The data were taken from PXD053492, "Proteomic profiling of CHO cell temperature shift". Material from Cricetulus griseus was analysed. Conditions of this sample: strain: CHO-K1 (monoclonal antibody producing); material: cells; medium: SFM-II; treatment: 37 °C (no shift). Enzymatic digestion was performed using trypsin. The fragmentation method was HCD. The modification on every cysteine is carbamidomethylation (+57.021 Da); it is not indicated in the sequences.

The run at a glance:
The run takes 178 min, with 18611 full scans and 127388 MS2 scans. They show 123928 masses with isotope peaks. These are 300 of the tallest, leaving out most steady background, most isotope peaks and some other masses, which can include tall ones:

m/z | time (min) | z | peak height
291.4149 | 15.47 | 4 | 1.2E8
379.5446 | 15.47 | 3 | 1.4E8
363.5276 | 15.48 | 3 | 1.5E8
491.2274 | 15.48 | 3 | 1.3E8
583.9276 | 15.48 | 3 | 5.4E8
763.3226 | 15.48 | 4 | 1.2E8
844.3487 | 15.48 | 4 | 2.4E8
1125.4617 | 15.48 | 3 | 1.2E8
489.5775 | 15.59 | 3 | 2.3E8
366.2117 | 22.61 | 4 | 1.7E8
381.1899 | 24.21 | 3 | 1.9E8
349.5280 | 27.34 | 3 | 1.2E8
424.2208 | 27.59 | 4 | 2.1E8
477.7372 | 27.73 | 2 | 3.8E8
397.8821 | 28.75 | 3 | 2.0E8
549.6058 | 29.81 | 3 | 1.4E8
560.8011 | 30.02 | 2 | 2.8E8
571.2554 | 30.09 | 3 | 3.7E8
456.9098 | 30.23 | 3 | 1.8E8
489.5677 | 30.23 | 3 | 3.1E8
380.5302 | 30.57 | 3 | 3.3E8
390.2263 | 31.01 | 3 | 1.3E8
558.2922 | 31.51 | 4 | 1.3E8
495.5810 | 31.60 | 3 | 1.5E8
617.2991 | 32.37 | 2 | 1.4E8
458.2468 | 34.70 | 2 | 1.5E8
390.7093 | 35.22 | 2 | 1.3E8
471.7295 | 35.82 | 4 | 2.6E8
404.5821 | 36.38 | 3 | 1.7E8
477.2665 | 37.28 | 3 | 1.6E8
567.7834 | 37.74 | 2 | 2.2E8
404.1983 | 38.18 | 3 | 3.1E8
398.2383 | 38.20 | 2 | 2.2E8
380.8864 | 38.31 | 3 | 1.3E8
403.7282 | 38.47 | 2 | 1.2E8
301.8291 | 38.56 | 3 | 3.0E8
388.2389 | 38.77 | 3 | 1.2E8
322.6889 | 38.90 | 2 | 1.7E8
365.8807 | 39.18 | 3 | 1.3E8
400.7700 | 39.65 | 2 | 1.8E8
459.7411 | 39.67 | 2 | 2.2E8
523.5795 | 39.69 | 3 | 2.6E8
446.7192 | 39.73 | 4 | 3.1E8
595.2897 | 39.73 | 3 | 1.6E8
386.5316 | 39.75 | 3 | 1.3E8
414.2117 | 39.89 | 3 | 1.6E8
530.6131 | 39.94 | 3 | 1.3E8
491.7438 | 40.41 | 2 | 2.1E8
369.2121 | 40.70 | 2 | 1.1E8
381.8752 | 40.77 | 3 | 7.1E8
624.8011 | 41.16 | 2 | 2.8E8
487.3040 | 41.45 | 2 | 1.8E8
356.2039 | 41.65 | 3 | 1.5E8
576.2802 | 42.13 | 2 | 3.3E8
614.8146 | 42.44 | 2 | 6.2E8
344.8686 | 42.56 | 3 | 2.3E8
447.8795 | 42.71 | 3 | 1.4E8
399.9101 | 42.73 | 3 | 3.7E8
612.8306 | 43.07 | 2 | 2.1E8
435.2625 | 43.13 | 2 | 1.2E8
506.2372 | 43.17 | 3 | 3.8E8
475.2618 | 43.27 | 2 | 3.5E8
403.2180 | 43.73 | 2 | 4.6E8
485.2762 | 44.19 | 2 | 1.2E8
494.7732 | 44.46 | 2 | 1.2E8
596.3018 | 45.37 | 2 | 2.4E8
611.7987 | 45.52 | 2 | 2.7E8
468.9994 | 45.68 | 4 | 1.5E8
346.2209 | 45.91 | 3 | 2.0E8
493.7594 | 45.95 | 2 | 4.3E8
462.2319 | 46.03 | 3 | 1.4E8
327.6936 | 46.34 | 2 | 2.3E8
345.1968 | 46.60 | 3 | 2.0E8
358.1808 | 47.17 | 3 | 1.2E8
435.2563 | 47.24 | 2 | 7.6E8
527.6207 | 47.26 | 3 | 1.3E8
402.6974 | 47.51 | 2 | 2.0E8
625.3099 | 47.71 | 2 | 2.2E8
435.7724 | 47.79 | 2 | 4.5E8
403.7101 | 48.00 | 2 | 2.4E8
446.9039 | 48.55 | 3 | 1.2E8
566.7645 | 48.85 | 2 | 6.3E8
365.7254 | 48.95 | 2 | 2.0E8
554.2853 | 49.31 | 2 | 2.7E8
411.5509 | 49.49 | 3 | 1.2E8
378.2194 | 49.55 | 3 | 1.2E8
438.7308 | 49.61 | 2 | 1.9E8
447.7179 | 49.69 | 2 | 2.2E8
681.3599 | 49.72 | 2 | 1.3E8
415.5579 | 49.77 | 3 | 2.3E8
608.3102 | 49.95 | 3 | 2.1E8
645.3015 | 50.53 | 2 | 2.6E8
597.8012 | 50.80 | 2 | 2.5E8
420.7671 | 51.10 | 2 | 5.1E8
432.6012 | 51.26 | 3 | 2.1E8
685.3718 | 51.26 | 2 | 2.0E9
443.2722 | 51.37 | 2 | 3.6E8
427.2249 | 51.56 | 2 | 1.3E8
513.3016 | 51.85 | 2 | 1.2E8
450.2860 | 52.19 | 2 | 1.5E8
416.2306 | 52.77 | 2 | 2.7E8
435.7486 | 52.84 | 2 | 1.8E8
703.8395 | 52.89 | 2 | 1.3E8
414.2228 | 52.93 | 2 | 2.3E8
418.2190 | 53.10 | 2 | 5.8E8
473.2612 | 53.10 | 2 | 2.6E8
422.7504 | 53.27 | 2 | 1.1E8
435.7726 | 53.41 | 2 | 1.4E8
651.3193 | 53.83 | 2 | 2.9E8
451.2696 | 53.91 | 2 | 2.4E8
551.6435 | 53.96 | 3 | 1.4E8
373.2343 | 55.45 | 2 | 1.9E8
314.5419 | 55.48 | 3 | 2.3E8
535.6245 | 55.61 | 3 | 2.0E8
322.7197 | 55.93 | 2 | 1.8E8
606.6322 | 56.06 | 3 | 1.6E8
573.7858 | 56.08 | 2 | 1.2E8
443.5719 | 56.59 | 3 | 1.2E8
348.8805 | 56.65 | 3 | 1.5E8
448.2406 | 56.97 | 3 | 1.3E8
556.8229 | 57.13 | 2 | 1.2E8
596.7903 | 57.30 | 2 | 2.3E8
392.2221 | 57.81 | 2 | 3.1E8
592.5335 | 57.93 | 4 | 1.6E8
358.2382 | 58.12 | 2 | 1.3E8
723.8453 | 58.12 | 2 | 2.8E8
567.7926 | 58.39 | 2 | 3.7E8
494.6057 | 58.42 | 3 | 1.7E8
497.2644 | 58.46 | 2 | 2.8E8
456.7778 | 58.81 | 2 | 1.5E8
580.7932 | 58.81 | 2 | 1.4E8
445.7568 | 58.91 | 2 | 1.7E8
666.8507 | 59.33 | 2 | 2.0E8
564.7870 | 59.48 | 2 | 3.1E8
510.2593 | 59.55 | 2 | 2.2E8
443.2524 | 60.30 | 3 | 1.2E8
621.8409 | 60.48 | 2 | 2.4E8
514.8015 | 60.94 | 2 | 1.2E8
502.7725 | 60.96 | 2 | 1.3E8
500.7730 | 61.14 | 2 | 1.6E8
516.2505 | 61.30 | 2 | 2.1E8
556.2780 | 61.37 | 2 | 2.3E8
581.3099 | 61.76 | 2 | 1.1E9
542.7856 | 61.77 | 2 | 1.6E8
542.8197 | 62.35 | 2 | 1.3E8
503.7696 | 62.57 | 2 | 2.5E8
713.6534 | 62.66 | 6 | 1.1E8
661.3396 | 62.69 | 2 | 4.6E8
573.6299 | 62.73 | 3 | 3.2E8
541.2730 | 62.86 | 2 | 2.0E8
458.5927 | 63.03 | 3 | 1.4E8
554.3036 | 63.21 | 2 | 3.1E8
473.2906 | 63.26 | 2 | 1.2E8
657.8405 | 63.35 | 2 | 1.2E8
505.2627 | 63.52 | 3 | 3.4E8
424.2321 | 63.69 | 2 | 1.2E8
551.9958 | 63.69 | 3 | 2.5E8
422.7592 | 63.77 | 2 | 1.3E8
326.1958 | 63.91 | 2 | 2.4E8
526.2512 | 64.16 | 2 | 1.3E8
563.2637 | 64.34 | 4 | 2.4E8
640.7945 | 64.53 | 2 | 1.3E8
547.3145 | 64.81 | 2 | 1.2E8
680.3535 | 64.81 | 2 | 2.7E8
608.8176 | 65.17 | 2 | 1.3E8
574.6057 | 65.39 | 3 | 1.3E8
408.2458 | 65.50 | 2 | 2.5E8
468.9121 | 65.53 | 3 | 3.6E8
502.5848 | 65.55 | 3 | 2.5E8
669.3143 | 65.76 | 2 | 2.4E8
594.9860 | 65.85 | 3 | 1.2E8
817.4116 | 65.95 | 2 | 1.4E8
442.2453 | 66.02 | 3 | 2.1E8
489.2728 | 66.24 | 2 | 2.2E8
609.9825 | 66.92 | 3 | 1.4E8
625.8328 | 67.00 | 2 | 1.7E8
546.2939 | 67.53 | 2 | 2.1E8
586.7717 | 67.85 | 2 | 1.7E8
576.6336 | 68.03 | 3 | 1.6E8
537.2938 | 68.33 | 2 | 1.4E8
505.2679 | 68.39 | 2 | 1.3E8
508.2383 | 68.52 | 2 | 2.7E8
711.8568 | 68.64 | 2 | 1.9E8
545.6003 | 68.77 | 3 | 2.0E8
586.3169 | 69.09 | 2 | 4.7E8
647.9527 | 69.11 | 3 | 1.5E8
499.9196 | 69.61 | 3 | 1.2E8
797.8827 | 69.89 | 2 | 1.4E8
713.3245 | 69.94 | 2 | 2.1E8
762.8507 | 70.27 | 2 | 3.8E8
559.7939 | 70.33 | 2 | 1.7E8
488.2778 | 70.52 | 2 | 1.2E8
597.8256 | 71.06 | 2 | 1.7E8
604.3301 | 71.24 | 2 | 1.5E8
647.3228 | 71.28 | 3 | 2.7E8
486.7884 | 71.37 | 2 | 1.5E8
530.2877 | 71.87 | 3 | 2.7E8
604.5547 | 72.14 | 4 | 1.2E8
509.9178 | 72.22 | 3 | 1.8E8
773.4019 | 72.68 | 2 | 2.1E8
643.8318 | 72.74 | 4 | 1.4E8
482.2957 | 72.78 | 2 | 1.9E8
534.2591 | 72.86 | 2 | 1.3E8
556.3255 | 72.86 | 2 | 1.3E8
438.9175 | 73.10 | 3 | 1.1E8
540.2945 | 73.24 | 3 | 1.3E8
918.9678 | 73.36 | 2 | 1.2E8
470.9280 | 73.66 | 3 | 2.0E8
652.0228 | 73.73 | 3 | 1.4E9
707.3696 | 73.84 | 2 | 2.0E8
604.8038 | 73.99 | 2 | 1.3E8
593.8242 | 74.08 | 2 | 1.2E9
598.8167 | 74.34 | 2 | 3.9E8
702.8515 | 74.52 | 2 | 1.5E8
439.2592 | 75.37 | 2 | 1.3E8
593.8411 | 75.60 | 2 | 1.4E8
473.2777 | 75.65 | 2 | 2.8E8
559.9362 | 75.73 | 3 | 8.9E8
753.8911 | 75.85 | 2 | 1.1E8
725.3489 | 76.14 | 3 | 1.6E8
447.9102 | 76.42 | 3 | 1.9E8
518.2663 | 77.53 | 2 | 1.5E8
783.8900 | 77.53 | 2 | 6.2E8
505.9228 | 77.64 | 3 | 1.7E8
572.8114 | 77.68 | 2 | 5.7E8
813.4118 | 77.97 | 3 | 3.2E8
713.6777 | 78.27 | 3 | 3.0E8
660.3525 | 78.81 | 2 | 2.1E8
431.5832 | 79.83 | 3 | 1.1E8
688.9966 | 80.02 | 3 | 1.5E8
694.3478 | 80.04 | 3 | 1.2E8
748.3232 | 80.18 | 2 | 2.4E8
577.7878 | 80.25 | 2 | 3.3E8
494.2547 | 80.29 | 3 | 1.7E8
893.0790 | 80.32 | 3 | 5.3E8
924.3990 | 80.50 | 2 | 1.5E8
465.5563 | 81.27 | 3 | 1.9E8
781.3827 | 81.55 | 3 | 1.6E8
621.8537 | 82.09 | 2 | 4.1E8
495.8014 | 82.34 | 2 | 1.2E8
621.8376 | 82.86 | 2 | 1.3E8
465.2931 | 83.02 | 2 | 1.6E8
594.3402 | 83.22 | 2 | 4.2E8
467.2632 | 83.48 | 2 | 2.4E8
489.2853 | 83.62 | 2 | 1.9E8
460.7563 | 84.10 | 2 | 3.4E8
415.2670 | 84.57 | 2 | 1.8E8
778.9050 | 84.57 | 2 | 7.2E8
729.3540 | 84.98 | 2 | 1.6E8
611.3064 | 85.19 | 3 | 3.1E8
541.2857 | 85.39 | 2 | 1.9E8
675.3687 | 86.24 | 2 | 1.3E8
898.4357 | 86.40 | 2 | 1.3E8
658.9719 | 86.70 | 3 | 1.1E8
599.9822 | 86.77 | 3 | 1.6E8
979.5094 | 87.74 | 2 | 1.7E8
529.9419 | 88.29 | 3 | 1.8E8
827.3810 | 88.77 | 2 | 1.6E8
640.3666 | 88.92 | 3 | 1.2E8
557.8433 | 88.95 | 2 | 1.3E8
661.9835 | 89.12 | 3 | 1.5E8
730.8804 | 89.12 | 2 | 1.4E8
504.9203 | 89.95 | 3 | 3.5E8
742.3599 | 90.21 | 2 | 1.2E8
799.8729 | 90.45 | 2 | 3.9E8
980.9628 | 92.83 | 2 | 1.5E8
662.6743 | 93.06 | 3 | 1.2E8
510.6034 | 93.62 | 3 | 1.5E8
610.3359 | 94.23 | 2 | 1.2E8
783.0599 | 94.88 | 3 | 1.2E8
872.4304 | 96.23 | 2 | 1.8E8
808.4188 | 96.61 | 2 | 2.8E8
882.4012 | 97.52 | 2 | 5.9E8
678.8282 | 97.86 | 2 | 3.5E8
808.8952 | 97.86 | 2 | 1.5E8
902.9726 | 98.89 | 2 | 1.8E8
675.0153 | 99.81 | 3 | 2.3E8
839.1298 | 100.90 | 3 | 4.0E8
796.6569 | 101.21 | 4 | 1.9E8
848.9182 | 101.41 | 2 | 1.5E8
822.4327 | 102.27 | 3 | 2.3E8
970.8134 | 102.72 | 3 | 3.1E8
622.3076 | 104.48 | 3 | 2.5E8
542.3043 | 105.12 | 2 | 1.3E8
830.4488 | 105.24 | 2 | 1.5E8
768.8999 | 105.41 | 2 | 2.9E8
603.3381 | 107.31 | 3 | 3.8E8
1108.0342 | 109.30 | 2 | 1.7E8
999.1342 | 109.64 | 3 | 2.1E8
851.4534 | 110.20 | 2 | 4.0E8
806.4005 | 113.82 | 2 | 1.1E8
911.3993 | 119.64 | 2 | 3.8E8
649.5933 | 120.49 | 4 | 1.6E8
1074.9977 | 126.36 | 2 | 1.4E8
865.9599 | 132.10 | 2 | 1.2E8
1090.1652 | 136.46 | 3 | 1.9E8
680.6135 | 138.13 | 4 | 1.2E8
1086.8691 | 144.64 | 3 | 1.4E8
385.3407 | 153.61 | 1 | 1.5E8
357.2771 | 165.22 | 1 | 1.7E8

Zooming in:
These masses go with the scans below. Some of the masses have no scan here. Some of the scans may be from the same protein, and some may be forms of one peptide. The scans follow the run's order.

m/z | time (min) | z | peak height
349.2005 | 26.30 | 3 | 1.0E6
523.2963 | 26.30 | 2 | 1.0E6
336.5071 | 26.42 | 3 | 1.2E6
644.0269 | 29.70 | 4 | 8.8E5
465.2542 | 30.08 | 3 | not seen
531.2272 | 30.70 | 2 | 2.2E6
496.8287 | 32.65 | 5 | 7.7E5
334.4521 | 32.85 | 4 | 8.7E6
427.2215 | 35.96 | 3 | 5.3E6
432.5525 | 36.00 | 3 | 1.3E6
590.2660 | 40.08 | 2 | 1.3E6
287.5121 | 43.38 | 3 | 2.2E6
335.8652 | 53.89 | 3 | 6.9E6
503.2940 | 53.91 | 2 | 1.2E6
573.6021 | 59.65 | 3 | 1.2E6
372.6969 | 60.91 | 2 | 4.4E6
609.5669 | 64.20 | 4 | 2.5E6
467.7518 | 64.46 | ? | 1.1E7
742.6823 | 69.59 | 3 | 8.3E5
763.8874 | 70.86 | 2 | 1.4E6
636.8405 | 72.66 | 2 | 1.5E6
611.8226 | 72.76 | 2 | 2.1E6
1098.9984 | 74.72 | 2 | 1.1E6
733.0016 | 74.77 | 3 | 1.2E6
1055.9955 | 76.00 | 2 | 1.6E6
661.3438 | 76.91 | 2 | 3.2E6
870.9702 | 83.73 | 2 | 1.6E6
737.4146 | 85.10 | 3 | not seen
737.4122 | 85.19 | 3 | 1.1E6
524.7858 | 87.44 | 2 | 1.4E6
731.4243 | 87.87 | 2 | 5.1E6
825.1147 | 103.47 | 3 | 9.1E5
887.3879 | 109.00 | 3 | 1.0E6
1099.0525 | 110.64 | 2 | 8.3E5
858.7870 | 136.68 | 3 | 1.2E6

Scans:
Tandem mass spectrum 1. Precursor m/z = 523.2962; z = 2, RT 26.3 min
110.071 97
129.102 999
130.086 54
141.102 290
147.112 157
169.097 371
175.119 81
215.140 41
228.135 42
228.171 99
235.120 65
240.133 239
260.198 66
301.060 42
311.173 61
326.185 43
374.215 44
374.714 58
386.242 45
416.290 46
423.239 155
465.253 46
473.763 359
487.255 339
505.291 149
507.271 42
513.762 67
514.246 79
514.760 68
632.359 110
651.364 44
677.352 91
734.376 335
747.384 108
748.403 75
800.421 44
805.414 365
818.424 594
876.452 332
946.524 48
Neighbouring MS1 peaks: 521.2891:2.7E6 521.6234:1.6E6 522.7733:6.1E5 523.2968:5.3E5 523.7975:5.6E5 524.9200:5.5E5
Best hit: VKADTN(deam)GVIK (prob. 0.95)
Ion assignments: 129.102 -> y1-H2O | 130.086 -> y1-NH3 | 147.112 -> y1 | 228.171 -> b2 | 260.198 -> y2 | 416.290 -> y4 | 465.253 -> y9-NH3++ | 473.763 -> y9++ | 632.359 -> y6 | 747.384 -> y7 | 800.421 -> y8-H2O | 818.424 -> y8 | 946.524 -> y9

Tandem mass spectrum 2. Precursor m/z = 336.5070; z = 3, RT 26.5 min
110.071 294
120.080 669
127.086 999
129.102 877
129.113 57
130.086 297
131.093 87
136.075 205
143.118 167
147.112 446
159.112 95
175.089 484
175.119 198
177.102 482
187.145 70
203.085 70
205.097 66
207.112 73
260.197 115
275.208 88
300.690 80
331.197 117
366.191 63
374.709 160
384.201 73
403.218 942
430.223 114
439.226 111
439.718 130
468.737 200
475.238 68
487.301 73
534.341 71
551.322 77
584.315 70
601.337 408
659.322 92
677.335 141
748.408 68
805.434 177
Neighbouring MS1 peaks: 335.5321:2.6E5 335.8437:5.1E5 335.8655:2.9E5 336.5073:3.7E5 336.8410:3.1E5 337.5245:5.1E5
Best hit: AMGFNRPSK (prob. 0.99)
Ion assignments: 120.080 -> imm F | 129.102 -> y1-H2O | 129.113 -> imm R | 130.086 -> y1-NH3 | 147.112 -> y1 | 175.089 -> a2 | 177.102 -> internal GF-CO | 203.085 -> b2 | 205.097 -> internal GF | 331.197 -> y3 | 366.191 -> y6-NH3++ | 374.709 -> y6++ | 403.218 -> y7++ | 468.737 -> y8++ | 475.238 -> internal GFNR | 487.301 -> y4 | 584.315 -> y5-NH3 | 601.337 -> y5 | 748.408 -> y6 | 805.434 -> y7

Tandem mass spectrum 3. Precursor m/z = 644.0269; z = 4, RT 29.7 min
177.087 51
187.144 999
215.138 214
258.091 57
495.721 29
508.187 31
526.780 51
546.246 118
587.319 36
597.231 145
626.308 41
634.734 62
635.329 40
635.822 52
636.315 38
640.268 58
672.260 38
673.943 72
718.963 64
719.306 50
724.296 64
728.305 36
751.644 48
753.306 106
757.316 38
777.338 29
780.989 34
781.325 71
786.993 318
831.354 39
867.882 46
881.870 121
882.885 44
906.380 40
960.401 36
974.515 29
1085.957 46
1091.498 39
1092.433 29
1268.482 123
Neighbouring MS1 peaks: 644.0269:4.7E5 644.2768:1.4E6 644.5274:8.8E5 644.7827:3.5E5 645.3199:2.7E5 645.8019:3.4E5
Best hit: TLTSGGHAEHEGKPYCNHPCYSA (prob. 0.90)
Ion assignments: 177.087 -> y2 | 187.144 -> a2 | 215.138 -> b2 | 258.091 -> internal PC | 508.187 -> internal PCYS | 597.231 -> y5 | 634.734 -> y10++ | 636.315 -> b7-H2O | 724.296 -> y19+++ | 753.306 -> y20+++ | 786.993 -> y21+++ | 960.401 -> y16++ | 1085.957 -> y19++ | 1268.482 -> y10

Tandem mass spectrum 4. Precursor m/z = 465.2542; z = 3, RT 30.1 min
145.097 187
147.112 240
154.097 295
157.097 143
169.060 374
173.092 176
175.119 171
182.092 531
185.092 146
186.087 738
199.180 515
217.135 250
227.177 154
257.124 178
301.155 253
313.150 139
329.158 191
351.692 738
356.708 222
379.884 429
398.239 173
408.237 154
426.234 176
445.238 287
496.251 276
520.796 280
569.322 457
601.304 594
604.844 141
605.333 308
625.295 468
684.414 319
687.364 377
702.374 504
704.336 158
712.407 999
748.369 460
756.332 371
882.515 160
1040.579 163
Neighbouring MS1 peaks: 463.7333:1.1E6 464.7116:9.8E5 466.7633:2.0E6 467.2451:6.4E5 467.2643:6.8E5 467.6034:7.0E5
Best hit: GQAPSAGLPSQKPR (prob. 0.90)
Ion assignments: 169.060 -> b2-NH3 | 175.119 -> y1 | 186.087 -> b2 | 257.124 -> b3 | 313.150 -> internal PSQ | 356.708 -> y6++ | 379.884 -> y11+++ | 426.234 -> internal LPSQ | 520.796 -> y10++ | 569.322 -> y11++ | 604.844 -> y12++ | 712.407 -> y6 | 882.515 -> y8 | 1040.579 -> y10

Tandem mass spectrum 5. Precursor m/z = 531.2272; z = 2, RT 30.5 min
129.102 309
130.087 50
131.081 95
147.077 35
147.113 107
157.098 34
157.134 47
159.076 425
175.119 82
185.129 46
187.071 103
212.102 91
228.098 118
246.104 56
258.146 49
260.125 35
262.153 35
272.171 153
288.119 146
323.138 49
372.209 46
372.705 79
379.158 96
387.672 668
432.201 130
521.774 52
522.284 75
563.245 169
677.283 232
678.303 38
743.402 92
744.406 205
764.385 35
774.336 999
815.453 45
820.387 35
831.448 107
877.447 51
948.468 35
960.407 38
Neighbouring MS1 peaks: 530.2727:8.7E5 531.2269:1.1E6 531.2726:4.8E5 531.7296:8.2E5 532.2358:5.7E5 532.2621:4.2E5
Best hit: TGEPNMCPR (prob. 0.99)
Ion assignments: 131.081 -> a2 | 159.076 -> b2 | 175.119 -> y1 | 187.071 -> internal GE | 212.102 -> internal PN | 260.125 -> a3 | 272.171 -> y2 | 288.119 -> b3 | 379.158 -> y6-NH3++ | 387.672 -> y6++ | 432.201 -> y3 | 563.245 -> y4 | 677.283 -> y5 | 774.336 -> y6 | 960.407 -> y8

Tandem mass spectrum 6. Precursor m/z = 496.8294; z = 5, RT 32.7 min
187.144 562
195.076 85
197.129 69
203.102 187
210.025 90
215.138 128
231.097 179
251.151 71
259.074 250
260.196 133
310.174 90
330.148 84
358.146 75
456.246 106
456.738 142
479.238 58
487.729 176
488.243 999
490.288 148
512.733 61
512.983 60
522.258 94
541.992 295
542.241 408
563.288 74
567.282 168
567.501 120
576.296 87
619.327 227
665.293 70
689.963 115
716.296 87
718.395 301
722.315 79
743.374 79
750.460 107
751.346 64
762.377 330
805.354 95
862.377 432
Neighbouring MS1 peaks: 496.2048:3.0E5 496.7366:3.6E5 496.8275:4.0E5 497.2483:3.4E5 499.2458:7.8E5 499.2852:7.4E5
Best hit: TLTPGGHAEHDGKPFCHKPCYA (prob. 0.45)
Ion assignments: 187.144 -> a2 | 197.129 -> b2-H2O | 215.138 -> b2 | 689.963 -> y18+++ | 722.315 -> y19+++

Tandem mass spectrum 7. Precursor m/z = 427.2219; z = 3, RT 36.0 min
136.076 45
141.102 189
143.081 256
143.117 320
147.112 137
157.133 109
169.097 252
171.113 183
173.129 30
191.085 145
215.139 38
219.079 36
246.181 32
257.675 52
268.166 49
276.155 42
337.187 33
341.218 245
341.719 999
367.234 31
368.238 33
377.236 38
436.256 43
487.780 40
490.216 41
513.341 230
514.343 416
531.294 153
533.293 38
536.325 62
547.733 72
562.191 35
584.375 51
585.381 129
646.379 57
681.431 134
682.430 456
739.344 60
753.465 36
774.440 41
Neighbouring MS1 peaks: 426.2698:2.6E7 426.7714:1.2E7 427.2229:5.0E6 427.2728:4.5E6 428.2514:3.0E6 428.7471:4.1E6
Best hit: SMSSLQIKEEK (prob. 0.90)
Ion assignments: 147.112 -> y1 | 191.085 -> a2 | 219.079 -> b2 | 276.155 -> y2 | 487.780 -> y8++ | 531.294 -> y9++ | 533.293 -> y4 | 646.379 -> y5 | 774.440 -> y6
Likely interfering peptide: VAPAPAVVK, charge 2, m/z 426.27; its peaks: 171.113 -> b2 | 246.181 -> y2 | 268.166 -> b3 | 436.256 -> b5 | 513.341 -> y5 | 584.375 -> y6 | 681.431 -> y7

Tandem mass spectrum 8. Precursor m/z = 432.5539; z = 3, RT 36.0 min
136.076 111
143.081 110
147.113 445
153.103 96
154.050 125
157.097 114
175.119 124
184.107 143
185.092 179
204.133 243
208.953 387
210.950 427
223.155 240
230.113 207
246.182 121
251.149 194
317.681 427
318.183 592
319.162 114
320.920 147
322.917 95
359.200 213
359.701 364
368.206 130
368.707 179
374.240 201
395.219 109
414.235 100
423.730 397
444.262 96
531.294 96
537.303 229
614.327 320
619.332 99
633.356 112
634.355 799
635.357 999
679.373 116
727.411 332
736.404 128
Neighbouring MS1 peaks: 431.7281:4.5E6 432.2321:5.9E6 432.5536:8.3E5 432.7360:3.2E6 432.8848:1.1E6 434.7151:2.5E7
Best hit: SM(ox)SSLQIKEEK (prob. 0.90)
Ion assignments: 147.113 -> y1 | 444.262 -> y7++ | 531.294 -> y9++

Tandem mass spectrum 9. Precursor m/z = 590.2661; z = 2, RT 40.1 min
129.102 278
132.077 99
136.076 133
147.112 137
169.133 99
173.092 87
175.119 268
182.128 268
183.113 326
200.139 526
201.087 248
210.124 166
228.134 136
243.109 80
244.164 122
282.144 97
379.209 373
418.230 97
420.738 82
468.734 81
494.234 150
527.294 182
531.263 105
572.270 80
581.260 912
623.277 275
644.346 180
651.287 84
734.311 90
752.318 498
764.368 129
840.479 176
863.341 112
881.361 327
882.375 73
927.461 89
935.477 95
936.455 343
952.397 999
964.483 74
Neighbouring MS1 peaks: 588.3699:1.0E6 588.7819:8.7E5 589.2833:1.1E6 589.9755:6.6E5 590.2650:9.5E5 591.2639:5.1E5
Best hit: QVAEEEDGFR (prob. 0.99)
Ion assignments: 173.092 -> internal AE-CO | 175.119 -> y1 | 200.139 -> a2 | 201.087 -> internal AE | 210.124 -> b2-H2O | 228.134 -> b2 | 282.144 -> b3-NH3 | 379.209 -> y3 | 494.234 -> y4 | 581.260 -> parent-H2O++ | 623.277 -> y5 | 734.311 -> y6-H2O | 752.318 -> y6 | 881.361 -> y7 | 952.397 -> y8

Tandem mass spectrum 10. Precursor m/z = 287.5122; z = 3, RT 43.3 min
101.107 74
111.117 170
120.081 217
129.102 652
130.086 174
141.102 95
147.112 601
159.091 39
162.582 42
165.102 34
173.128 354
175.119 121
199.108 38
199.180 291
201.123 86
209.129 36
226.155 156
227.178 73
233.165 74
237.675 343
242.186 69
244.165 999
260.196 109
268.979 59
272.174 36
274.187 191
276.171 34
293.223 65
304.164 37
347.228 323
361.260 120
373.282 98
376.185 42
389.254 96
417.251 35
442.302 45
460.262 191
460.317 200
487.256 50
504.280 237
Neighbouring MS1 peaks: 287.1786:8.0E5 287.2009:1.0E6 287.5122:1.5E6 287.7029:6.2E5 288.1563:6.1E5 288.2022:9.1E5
Best hit: LKFIDPK (prob. 0.90)
Ion assignments: 101.107 -> imm K | 120.081 -> imm F | 129.102 -> y1-H2O | 130.086 -> y1-NH3 | 147.112 -> y1 | 226.155 -> y2-H2O | 242.186 -> b2 | 244.165 -> y2 | 361.260 -> a3 | 376.185 -> internal FID | 389.254 -> b3 | 504.280 -> internal KFID

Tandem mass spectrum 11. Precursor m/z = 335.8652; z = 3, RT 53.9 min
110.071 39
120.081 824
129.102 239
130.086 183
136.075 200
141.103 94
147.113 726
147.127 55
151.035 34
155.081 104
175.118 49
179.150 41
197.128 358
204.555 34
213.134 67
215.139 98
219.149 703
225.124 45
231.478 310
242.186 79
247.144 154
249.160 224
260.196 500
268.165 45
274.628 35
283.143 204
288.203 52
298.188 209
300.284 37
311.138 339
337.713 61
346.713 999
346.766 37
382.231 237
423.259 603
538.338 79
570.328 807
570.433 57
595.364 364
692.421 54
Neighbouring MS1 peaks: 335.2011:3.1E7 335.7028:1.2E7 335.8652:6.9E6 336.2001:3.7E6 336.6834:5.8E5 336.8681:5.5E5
Best hit: ELAPGLHLR (prob. 0.99)
Ion assignments: 110.071 -> imm H | 175.118 -> y1 | 213.134 -> y3++ | 215.139 -> a2 | 225.124 -> b2-H2O | 231.478 -> y6+++ | 268.165 -> internal PGL | 288.203 -> y2 | 298.188 -> y5++ | 346.713 -> y6++ | 382.231 -> y7++ | 538.338 -> y4 | 595.364 -> y5 | 692.421 -> y6

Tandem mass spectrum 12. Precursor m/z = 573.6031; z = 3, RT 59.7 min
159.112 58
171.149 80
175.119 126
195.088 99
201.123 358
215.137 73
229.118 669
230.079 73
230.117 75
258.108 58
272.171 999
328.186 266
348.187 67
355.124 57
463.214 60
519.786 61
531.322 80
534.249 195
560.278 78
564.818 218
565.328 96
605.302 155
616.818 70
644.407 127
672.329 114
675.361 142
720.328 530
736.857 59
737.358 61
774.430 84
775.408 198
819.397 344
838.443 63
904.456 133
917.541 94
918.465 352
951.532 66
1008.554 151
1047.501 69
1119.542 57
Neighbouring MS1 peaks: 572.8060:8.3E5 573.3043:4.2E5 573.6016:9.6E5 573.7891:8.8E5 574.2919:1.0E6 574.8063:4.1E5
Best hit: DNQELSEQGLSFSHK (prob. 0.90)
Ion assignments: 230.079 -> b2 | 560.278 -> y10++ | 605.302 -> y5 | 616.818 -> y11++ | 672.329 -> y12-H2O++ | 736.857 -> y13-NH3++ | 737.358 -> y13-NH3++ isotope | 775.408 -> y7 | 1119.542 -> y10

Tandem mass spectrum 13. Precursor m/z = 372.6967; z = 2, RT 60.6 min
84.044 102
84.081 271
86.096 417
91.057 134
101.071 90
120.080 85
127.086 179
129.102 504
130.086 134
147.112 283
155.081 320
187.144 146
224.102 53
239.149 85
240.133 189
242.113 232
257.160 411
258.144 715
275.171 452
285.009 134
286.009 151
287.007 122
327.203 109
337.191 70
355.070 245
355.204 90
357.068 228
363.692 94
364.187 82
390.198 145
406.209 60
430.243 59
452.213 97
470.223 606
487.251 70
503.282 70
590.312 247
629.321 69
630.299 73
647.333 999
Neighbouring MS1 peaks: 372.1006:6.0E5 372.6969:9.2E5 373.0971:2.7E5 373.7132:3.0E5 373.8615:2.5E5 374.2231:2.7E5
Best hit: GSLPDQK (prob. 0.80); LGSDPQK (prob. 0.10)
The fragments do not clearly separate these candidates.
Ion assignments (top candidate): 84.044 -> imm Q-NH3 | 84.081 -> imm K-NH3 | 86.096 -> imm L/I | 101.071 -> imm Q | 129.102 -> y1-H2O | 130.086 -> y1-NH3 | 147.112 -> y1 | 240.133 -> b3-H2O | 257.160 -> y2-H2O | 258.144 -> b3 | 275.171 -> y2 | 363.692 -> parent-H2O++ | 364.187 -> parent-NH3++ | 390.198 -> y3 | 452.213 -> b5-H2O | 470.223 -> b5 | 487.251 -> y4

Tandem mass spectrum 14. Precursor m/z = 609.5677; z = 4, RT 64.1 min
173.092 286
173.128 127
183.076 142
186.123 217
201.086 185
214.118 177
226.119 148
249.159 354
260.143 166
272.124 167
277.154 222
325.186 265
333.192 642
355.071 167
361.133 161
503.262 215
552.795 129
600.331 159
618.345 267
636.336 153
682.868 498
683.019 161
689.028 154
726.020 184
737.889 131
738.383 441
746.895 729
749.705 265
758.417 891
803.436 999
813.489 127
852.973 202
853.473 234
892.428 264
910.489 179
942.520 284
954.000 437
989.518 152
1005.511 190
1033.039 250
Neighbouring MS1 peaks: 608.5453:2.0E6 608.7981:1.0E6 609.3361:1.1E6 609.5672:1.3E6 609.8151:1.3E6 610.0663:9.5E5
Best hit: EAAVSASDVLQESAIHRPAEVQK (prob. 0.99)
Ion assignments: 173.092 -> a2 | 183.076 -> b2-H2O | 201.086 -> b2 | 272.124 -> b3 | 361.133 -> internal SASD | 618.345 -> y11++ | 636.336 -> y17+++ | 682.868 -> y12++ | 689.028 -> y19+++ | 737.889 -> y13-H2O++ | 738.383 -> y13-NH3++ | 746.895 -> y13++ | 803.436 -> y14++ | 852.973 -> y15++ | 853.473 -> y15++ isotope | 910.489 -> y16++ | 954.000 -> y17++ | 989.518 -> y18++ | 1033.039 -> y19++

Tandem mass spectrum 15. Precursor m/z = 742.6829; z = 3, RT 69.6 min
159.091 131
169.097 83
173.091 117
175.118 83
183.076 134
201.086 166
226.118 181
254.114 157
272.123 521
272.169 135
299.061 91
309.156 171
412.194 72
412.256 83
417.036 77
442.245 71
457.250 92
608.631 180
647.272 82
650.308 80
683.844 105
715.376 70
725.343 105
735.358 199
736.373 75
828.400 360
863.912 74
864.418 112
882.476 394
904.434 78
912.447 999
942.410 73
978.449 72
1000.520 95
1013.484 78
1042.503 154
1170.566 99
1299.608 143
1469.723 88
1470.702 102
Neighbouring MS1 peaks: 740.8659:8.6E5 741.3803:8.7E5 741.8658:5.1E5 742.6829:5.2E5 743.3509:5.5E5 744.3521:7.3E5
Best hit: EAAMPAWGLEQCPQGAEKPR (prob. 0.99)
Ion assignments: 159.091 -> imm W | 169.097 -> internal PA | 173.091 -> a2 | 175.118 -> y1 | 183.076 -> b2-H2O | 201.086 -> b2 | 226.118 -> internal PQ | 254.114 -> b3-H2O | 272.123 -> b3 | 272.169 -> y2 | 412.194 -> internal PAWG | 650.308 -> y11++ | 735.358 -> y13++ | 828.400 -> y14++ | 863.912 -> y15++ | 864.418 -> y15++ isotope | 882.476 -> y8 | 912.447 -> y16++ | 1013.484 -> y18++ | 1042.503 -> y9 | 1170.566 -> y10 | 1299.608 -> y11 | 1469.723 -> y13

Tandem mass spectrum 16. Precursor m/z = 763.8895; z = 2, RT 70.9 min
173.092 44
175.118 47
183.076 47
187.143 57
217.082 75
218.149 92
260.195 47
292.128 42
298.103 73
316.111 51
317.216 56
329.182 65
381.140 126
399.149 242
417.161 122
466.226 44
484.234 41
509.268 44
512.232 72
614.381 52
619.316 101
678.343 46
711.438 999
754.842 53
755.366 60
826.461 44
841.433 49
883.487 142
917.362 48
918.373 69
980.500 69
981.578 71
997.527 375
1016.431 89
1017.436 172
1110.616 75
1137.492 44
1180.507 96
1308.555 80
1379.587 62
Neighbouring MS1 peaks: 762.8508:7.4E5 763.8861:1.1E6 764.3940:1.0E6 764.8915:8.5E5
Best hit: EADTINGDPPSLGIK (prob. 0.99)
Ion assignments: 173.092 -> a2 | 183.076 -> b2-H2O | 217.082 -> internal DT | 260.195 -> y2 | 298.103 -> b3-H2O | 316.111 -> b3 | 317.216 -> y3 | 329.182 -> internal TIN | 399.149 -> b4-H2O | 417.161 -> b4 | 512.232 -> b5-H2O | 614.381 -> y6 | 711.438 -> y7 | 755.366 -> parent-NH3++ | 826.461 -> y8 | 883.487 -> y9 | 980.500 -> y10-NH3 | 997.527 -> y10 | 1110.616 -> y11

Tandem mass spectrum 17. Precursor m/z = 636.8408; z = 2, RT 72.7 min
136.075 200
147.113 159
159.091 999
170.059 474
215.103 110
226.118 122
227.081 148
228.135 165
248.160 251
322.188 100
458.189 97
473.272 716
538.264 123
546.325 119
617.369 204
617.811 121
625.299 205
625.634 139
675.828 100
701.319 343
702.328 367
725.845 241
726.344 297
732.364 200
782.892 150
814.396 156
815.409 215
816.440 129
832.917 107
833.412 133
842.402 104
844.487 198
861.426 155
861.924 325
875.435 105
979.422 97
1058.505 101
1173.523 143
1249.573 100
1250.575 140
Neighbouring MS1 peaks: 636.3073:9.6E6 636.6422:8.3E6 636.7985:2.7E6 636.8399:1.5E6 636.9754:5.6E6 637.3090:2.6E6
Best hit: EADINLAGATGLK (prob. 0.90)
Ion assignments: 147.113 -> y1 | 546.325 -> y6 | 617.369 -> y7 | 844.487 -> y9

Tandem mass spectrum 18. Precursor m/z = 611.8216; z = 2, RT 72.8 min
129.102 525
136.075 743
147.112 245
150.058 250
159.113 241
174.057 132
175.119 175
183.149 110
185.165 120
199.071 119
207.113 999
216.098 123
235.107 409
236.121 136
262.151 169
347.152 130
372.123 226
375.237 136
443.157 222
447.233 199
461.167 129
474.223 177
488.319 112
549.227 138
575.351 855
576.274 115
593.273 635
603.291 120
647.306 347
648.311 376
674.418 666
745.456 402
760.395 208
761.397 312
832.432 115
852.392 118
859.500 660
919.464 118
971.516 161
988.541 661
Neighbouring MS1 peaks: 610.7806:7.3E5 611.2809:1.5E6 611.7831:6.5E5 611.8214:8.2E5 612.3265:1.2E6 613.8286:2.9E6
Best hit: AYENAVSILSR (prob. 0.99)
Ion assignments: 136.075 -> imm Y | 175.119 -> y1 | 207.113 -> a2 | 235.107 -> b2 | 262.151 -> y2 | 375.237 -> y3 | 461.167 -> b4-NH3 | 488.319 -> y4 | 549.227 -> b5 | 575.351 -> y5 | 674.418 -> y6 | 745.456 -> y7 | 859.500 -> y8 | 971.516 -> y9-NH3 | 988.541 -> y9

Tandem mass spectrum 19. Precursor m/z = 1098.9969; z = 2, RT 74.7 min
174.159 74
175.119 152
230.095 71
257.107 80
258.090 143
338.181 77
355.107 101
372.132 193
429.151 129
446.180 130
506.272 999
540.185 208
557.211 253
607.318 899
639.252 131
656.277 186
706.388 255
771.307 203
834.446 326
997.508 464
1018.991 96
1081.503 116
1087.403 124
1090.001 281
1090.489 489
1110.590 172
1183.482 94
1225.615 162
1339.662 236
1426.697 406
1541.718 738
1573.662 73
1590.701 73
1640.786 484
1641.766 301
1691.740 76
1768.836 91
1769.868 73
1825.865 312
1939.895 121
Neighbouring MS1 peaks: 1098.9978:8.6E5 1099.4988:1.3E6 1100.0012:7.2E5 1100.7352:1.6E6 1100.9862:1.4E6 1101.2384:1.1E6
Best hit: CPNGQVDSNDIYQVTPAYR (prob. 0.99)
Ion assignments: 175.119 -> y1 | 230.095 -> a2 | 258.090 -> b2 | 338.181 -> y2 | 355.107 -> b3-NH3 | 372.132 -> b3 | 429.151 -> b4 | 506.272 -> y4 | 540.185 -> b5-NH3 | 557.211 -> b5 | 607.318 -> y5 | 639.252 -> b6-NH3 | 656.277 -> b6 | 706.388 -> y6 | 771.307 -> b7 | 834.446 -> y7 | 997.508 -> y8 | 1018.991 -> y18++ | 1087.403 -> b10 | 1090.001 -> parent-H2O++ | 1090.489 -> parent-NH3++ | 1110.590 -> y9 | 1183.482 -> b11-NH3 | 1225.615 -> y10 | 1339.662 -> y11 | 1426.697 -> y12 | 1541.718 -> y13 | 1573.662 -> b14-NH3 | 1590.701 -> b14 | 1640.786 -> y14 | 1691.740 -> b15 | 1768.836 -> y15 | 1825.865 -> y16 | 1939.895 -> y17

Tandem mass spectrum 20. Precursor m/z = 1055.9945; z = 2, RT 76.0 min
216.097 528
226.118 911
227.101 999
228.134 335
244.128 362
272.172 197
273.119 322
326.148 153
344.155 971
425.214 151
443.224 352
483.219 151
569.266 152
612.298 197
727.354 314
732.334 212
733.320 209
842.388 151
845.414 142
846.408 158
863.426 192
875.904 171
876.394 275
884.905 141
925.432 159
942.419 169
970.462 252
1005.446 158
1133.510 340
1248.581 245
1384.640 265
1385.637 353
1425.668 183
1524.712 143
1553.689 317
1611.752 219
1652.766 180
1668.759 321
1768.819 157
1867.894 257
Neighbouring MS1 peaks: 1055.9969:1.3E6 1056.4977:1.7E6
Best hit: NTGAVGSYIYDKDPEGTVQP (prob. 0.99)
Ion assignments: 216.097 -> b2 | 226.118 -> y2-H2O | 227.101 -> y2-NH3 | 228.134 -> internal VQ | 244.128 -> y2 | 273.119 -> b3 | 326.148 -> b4-H2O | 344.155 -> b4 | 425.214 -> b5-H2O | 443.224 -> b5 | 483.219 -> b6-NH3 | 569.266 -> b7-H2O | 612.298 -> y6-H2O | 727.354 -> y7 | 732.334 -> b8-H2O | 733.320 -> b8-NH3 | 842.388 -> y8 | 845.414 -> b9-H2O | 846.408 -> b9-NH3 | 863.426 -> b9 | 875.904 -> b17-H2O++ | 876.394 -> b17-NH3++ | 884.905 -> b17++ | 925.432 -> b18-H2O++ | 1248.581 -> y11 | 1384.640 -> b13 | 1385.637 -> b13 isotope | 1524.712 -> y13 | 1611.752 -> y14 | 1668.759 -> y15 | 1768.819 -> b17 | 1867.894 -> b18

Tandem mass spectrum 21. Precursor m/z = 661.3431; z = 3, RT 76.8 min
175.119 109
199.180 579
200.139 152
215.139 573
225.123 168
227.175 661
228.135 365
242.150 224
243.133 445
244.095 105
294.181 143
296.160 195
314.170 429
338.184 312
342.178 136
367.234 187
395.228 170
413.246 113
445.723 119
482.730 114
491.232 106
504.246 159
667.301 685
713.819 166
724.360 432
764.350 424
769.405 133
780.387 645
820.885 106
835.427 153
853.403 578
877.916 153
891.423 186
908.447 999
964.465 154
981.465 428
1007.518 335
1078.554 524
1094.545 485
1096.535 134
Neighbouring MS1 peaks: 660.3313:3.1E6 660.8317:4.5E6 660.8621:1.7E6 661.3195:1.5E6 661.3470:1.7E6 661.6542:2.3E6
Best hit: unassigned
Part of the spectrum fits: ELAVQIYEEAR, charge 2, m/z 660.84; its peaks: 175.119 -> y1 | 243.133 -> b2 | 314.170 -> b3 | 667.301 -> y5 | 780.387 -> y6 | 908.447 -> y7 | 1007.518 -> y8 | 1078.554 -> y9

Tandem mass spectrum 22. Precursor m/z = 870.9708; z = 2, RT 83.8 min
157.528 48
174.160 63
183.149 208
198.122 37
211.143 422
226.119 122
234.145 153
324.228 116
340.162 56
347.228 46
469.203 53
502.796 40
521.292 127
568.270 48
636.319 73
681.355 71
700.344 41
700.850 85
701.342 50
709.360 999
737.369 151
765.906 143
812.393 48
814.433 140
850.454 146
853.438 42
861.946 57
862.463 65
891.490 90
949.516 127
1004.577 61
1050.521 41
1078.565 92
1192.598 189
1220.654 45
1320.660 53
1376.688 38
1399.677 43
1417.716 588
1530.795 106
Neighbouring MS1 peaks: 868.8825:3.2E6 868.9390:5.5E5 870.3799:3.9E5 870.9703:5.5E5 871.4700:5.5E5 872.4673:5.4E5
Best hit: LPLPQNEVITDSSLSK (prob. 0.99)
Ion assignments: 183.149 -> a2 | 198.122 -> internal PQ-CO | 211.143 -> b2 | 226.119 -> internal PQ | 234.145 -> y2 | 324.228 -> b3 | 340.162 -> internal PQN | 347.228 -> y3 | 469.203 -> internal PQNE | 521.292 -> y5 | 568.270 -> internal PQNEV | 636.319 -> y6 | 681.355 -> internal PQNEVI | 700.850 -> y13-NH3++ | 709.360 -> y13++ | 737.369 -> y7 | 765.906 -> y14++ | 814.433 -> y15++ | 850.454 -> y8 | 862.463 -> parent-NH3++ | 891.490 -> b8 | 949.516 -> y9 | 1004.577 -> b9 | 1078.565 -> y10 | 1192.598 -> y11 | 1220.654 -> b11 | 1320.660 -> y12 | 1376.688 -> b13-H2O | 1417.716 -> y13 | 1530.795 -> y14

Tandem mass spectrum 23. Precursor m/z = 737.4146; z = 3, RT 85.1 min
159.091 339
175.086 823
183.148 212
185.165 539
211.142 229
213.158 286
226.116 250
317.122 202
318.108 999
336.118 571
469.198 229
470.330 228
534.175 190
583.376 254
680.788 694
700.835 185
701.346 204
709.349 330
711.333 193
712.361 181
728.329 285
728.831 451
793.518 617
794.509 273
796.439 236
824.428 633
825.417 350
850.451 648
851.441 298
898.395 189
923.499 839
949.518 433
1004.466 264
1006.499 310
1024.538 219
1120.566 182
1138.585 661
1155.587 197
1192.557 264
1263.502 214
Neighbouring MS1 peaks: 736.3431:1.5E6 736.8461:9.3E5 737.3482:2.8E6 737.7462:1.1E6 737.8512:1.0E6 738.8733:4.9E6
Relative to scan 22, the neutral mass is about 469.29 Da heavier. The peaks in common include scan 22's y8, y9 and y13++. Moved by the same mass: scan 22's b3 to 793.518 (b7 here).
Best hit: LVEKLPLPQNEVITDSSLSK (prob. 0.90)
Ion assignments: 185.165 -> a2 | 213.158 -> b2 | 469.198 -> internal PQNE | 583.376 -> b5 | 700.835 -> y13-NH3++ | 709.349 -> y13++ | 793.518 -> b7 | 850.451 -> y8 | 923.499 -> b17-H2O++ | 949.518 -> y9

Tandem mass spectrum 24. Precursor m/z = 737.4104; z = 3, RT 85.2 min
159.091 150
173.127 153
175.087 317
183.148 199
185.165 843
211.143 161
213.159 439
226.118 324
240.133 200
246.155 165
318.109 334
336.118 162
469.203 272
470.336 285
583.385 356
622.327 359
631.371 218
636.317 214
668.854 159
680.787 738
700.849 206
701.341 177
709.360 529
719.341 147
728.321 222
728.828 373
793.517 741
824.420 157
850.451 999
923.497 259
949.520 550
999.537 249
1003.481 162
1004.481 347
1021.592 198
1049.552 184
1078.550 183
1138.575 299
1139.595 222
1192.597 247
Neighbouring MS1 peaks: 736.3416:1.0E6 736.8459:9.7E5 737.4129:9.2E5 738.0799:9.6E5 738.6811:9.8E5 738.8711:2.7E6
Same precursor as scan 23 and at about the same time. Recurring here: scan 23's b2, b5, b7, y8, y9 and y13++.
Best hit: LVEKLPLPQNEVITDSSLSK (prob. 0.90)
Ion assignments: 183.148 -> internal LP-CO | 185.165 -> a2 | 211.143 -> internal LP | 213.159 -> b2 | 226.118 -> internal PQ | 469.203 -> internal PQNE | 583.385 -> b5 | 631.371 -> b11++ | 636.317 -> y6 | 700.849 -> y13-NH3++ | 709.360 -> y13++ | 793.517 -> b7 | 850.451 -> y8 | 923.497 -> b17-H2O++ | 949.520 -> y9 | 999.537 -> y18++ | 1078.550 -> y10 | 1192.597 -> y11

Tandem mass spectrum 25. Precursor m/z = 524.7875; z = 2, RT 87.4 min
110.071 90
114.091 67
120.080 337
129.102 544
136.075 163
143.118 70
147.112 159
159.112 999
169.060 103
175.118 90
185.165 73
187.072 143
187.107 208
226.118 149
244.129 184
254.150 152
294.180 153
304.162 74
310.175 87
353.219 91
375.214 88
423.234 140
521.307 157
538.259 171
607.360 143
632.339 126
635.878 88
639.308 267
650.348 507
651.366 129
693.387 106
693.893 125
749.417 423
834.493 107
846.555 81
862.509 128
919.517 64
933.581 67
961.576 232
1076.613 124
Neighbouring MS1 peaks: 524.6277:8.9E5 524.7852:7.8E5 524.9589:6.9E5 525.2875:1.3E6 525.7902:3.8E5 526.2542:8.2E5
Best hit: EGIVENLFK (prob. 0.99)
Ion assignments: 120.080 -> imm F | 129.102 -> y1-H2O | 147.112 -> y1 | 169.060 -> b2-H2O | 187.072 -> b2 | 294.180 -> y2 | 375.214 -> y6++ | 521.307 -> y4 | 632.339 -> y5-H2O | 650.348 -> y5 | 749.417 -> y6 | 862.509 -> y7 | 919.517 -> y8

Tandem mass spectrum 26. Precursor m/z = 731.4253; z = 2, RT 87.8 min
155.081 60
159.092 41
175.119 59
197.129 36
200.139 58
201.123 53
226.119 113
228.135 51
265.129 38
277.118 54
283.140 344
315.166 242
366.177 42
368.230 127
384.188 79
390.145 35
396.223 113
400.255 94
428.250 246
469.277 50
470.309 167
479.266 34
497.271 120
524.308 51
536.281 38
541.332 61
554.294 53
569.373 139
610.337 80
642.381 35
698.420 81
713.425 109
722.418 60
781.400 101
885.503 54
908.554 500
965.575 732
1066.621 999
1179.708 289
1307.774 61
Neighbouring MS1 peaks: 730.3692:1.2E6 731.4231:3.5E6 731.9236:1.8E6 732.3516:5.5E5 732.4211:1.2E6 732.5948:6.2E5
Best hit: GPQITGPIEVPVVR (prob. 0.99)
Ion assignments: 155.081 -> b2 | 175.119 -> y1 | 197.129 -> internal VP | 226.119 -> internal PQ | 265.129 -> b3-H2O | 283.140 -> b3 | 368.230 -> a4 | 396.223 -> b4 | 469.277 -> a5 | 470.309 -> y4 | 479.266 -> b5-H2O | 497.271 -> b5 | 536.281 -> b6-H2O | 554.294 -> b6 | 569.373 -> y5 | 698.420 -> y6 | 722.418 -> parent-H2O++ | 908.554 -> y8 | 965.575 -> y9 | 1066.621 -> y10 | 1179.708 -> y11 | 1307.774 -> y12

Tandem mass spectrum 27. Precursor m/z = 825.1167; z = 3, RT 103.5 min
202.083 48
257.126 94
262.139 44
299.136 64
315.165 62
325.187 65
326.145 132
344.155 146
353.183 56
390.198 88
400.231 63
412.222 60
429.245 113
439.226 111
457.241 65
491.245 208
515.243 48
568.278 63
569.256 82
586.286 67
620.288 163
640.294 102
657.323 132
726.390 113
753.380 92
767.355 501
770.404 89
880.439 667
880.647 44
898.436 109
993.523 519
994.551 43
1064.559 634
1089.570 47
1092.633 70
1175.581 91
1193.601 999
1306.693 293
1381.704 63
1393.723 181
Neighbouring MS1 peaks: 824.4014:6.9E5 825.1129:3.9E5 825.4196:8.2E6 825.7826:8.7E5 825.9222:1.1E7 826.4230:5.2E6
Best hit: SPATLVEPVVVPTATLGDPTQPQR (prob. 0.60)
Ion assignments: 400.231 -> y3 | 726.390 -> y6 | 898.436 -> y8 | 1092.633 -> b11 | 1381.704 -> y13

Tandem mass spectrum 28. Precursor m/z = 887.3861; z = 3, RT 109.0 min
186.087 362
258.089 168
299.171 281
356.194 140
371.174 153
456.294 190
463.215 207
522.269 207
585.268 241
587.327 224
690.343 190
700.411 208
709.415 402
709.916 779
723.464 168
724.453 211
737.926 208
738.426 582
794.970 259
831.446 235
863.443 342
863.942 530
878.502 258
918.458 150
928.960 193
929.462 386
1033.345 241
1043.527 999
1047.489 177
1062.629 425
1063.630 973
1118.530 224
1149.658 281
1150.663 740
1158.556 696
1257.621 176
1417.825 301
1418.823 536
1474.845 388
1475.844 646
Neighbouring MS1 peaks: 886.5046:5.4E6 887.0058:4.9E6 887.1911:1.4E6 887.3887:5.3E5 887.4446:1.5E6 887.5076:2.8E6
Best hit: GQWECDQEPCLVDPDMINAINR (prob. 0.90)
Ion assignments: 186.087 -> b2 | 371.174 -> internal PCL | 522.269 -> y9++ | 585.268 -> internal PCLVD | 587.327 -> y5 | 700.411 -> y6 | 831.446 -> y7 | 929.462 -> y8-NH3 | 1043.527 -> y9 | 1158.556 -> y10 | 1257.621 -> y11
Likely interfering peptide: NALGPGLSPELGPLPALR, charge 2, m/z 886.51; its peaks: 299.171 -> b3 | 356.194 -> b4 | 456.294 -> y4 | 1062.629 -> y10 | 1149.658 -> y11

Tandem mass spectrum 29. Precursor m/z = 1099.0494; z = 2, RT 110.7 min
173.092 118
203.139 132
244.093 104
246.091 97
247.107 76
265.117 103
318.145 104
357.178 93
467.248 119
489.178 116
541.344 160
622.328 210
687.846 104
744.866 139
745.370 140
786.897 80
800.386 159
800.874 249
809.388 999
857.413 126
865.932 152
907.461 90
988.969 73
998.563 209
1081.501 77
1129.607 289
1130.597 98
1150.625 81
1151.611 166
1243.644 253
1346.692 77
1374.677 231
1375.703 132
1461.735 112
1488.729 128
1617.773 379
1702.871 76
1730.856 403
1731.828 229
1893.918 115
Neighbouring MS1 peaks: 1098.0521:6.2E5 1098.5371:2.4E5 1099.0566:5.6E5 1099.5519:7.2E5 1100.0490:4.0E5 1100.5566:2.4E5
Best hit: LGTIRPSSSVMNMNEIYTAL (prob. 0.99)
Ion assignments: 173.092 -> internal TA | 203.139 -> y2 | 244.093 -> internal NE | 246.091 -> internal MN | 247.107 -> internal YT-H2O | 265.117 -> internal YT | 357.178 -> internal NEI | 467.248 -> y4 | 489.178 -> internal NMNE | 541.344 -> b5 | 622.328 -> b12++ | 687.846 -> b13++ | 744.866 -> b14++ | 745.370 -> b14++ isotope | 800.386 -> b15-H2O++ | 800.874 -> b15-NH3++ | 809.388 -> b15++ | 857.413 -> b16-NH3++ | 865.932 -> b16++ | 998.563 -> b10 | 1129.607 -> b11 | 1243.644 -> b12 | 1346.692 -> a13 | 1374.677 -> b13 | 1488.729 -> b14 | 1617.773 -> b15 | 1702.871 -> a16 | 1730.856 -> b16 | 1893.918 -> b17

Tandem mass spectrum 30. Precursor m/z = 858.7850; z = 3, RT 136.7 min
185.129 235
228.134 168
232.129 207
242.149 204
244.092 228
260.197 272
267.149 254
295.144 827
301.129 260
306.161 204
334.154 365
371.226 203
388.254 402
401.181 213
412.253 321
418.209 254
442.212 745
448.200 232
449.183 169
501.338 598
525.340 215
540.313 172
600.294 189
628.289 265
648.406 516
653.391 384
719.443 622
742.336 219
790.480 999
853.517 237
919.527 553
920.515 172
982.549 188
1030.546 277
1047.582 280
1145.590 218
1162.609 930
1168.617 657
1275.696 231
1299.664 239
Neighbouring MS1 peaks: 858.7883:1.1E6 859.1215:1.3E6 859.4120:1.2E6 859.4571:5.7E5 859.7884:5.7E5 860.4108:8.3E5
Best hit: IAVQLQSIEADMLDQEAAFLQIK (prob. 0.99)
Ion assignments: 185.129 -> b2 | 228.134 -> internal VQ | 242.149 -> internal QL | 244.092 -> internal DQ | 260.197 -> y2 | 371.226 -> y3-NH3 | 388.254 -> y3 | 412.253 -> b4 | 501.338 -> y4 | 525.340 -> b5 | 648.406 -> y5 | 653.391 -> b6 | 719.443 -> y6 | 790.480 -> y7 | 853.517 -> b8 | 919.527 -> y8 | 982.549 -> b9 | 1030.546 -> y9-NH3 | 1047.582 -> y9 | 1145.590 -> y10-NH3 | 1162.609 -> y10 | 1168.617 -> b11 | 1275.696 -> y11 | 1299.664 -> b12

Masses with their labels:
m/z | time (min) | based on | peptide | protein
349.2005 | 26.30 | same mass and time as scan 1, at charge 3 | VKADTN(deam)GVIK | RNA helicase (G3IG25)
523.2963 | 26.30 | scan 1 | VKADTN(deam)GVIK | RNA helicase (G3IG25)
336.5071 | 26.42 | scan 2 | AMGFNRPSK | RNA helicase (G3IG25)
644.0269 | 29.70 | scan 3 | TLTSGGHAEHEGKPYCNHPCYSA | a variant or close relative of Crip2
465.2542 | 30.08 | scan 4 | GQAPSAGLPSQKPR | Ranbp3
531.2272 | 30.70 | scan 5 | TGEPNMCPR | Crip2
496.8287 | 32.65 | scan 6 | TLTPGGHAEHDGKPFCHKPCYA (only a guess) | Crip2, if the peptide is right
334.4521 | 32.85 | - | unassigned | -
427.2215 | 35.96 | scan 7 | SMSSLQIKEEK | RNA helicase (G3IG25)
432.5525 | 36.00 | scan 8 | SM(ox)SSLQIKEEK | RNA helicase (G3IG25)
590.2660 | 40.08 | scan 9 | QVAEEEDGFR | CUNH12orf43
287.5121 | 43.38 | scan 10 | LKFIDPK | RNA helicase (G3IG25)
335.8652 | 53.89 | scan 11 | ELAPGLHLR | Tinagl1
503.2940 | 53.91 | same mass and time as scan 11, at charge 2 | ELAPGLHLR | Tinagl1
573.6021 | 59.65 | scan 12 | DNQELSEQGLSFSHK | Mrpl44
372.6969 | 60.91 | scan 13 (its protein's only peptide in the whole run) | GSLPDQK (uncertain) | Fbxo42, if the peptide is right (rests on one peptide)
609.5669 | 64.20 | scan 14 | EAAVSASDVLQESAIHRPAEVQK | CUNH12orf43
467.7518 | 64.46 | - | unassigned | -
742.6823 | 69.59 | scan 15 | EAAMPAWGLEQCPQGAEKPR | CUNH12orf43
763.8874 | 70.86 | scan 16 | EADTINGDPPSLGIK | CUNH12orf43
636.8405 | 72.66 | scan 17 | EADINLAGATGLK | CUNH12orf43
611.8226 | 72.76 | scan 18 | AYENAVSILSR | Golga3
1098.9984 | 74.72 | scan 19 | CPNGQVDSNDIYQVTPAYR | Tinagl1
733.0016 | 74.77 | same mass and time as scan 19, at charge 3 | CPNGQVDSNDIYQVTPAYR | Tinagl1
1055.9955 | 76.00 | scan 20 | NTGAVGSYIYDKDPEGTVQP | Crip2
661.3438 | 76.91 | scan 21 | unassigned | -
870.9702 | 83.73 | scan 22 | LPLPQNEVITDSSLSK | Eml4
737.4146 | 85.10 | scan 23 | LVEKLPLPQNEVITDSSLSK | Eml4
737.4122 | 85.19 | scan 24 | LVEKLPLPQNEVITDSSLSK | Eml4
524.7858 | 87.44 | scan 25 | EGIVENLFK | DDB1- and CUL4-associated factor 1 (G3H8A6)
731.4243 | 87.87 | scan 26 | GPQITGPIEVPVVR | Crip2
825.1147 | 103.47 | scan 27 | SPATLVEPVVVPTATLGDPTQPQR (uncertain) | Mediator of DNA damage checkpoint protein 1 (A0A061ILQ8), if the peptide is right
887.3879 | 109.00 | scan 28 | GQWECDQEPCLVDPDMINAINR | Tinagl1
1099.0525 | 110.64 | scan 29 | LGTIRPSSSVMNMNEIYTAL | Tinagl1
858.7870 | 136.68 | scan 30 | IAVQLQSIEADMLDQEAAFLQIK | Golga3

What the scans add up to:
- Scans 1, 2, 7, 8 and 10: 4 peptides of RNA helicase (LOC100766941, G3IG25). These scans cover residues 19-39, 108-116 and 227-233 of its 478 residues.
- Scans 3, 5, 20 and 26: 4 peptides of Cysteine-rich protein 2 (Crip2, A0A9J7JS12) or of its close relatives. Scan 6 may belong here too.
- Scans 9, 14, 15, 16 and 17: 5 peptides of Protein CUSTOS (CUNH12orf43, A0A9J7FZM6). These scans cover residues 29-48, 116-125, 167-189, 202-214 and 218-232 of its 262 residues.
- Scans 11, 19, 28 and 29: 4 peptides of Tubulointerstitial nephritis antigen-like (Tinagl1, G3H1W4). These scans cover residues 29-37, 130-151, 177-196 and 326-344 of its 465 residues.
- Scans 18 and 30: 2 peptides of Golgin subfamily A member 3 isoform X1 (Golga3, A0A9J7GW86). These scans cover residues 648-670 and 1008-1018 of its 1501 residues.
- Scans 22, 23 and 24: 2 peptides of Echinoderm microtubule-associated protein-like 4 (Eml4, A0A8C2QCD9). These scans cover residues 875-894 of its 988 residues.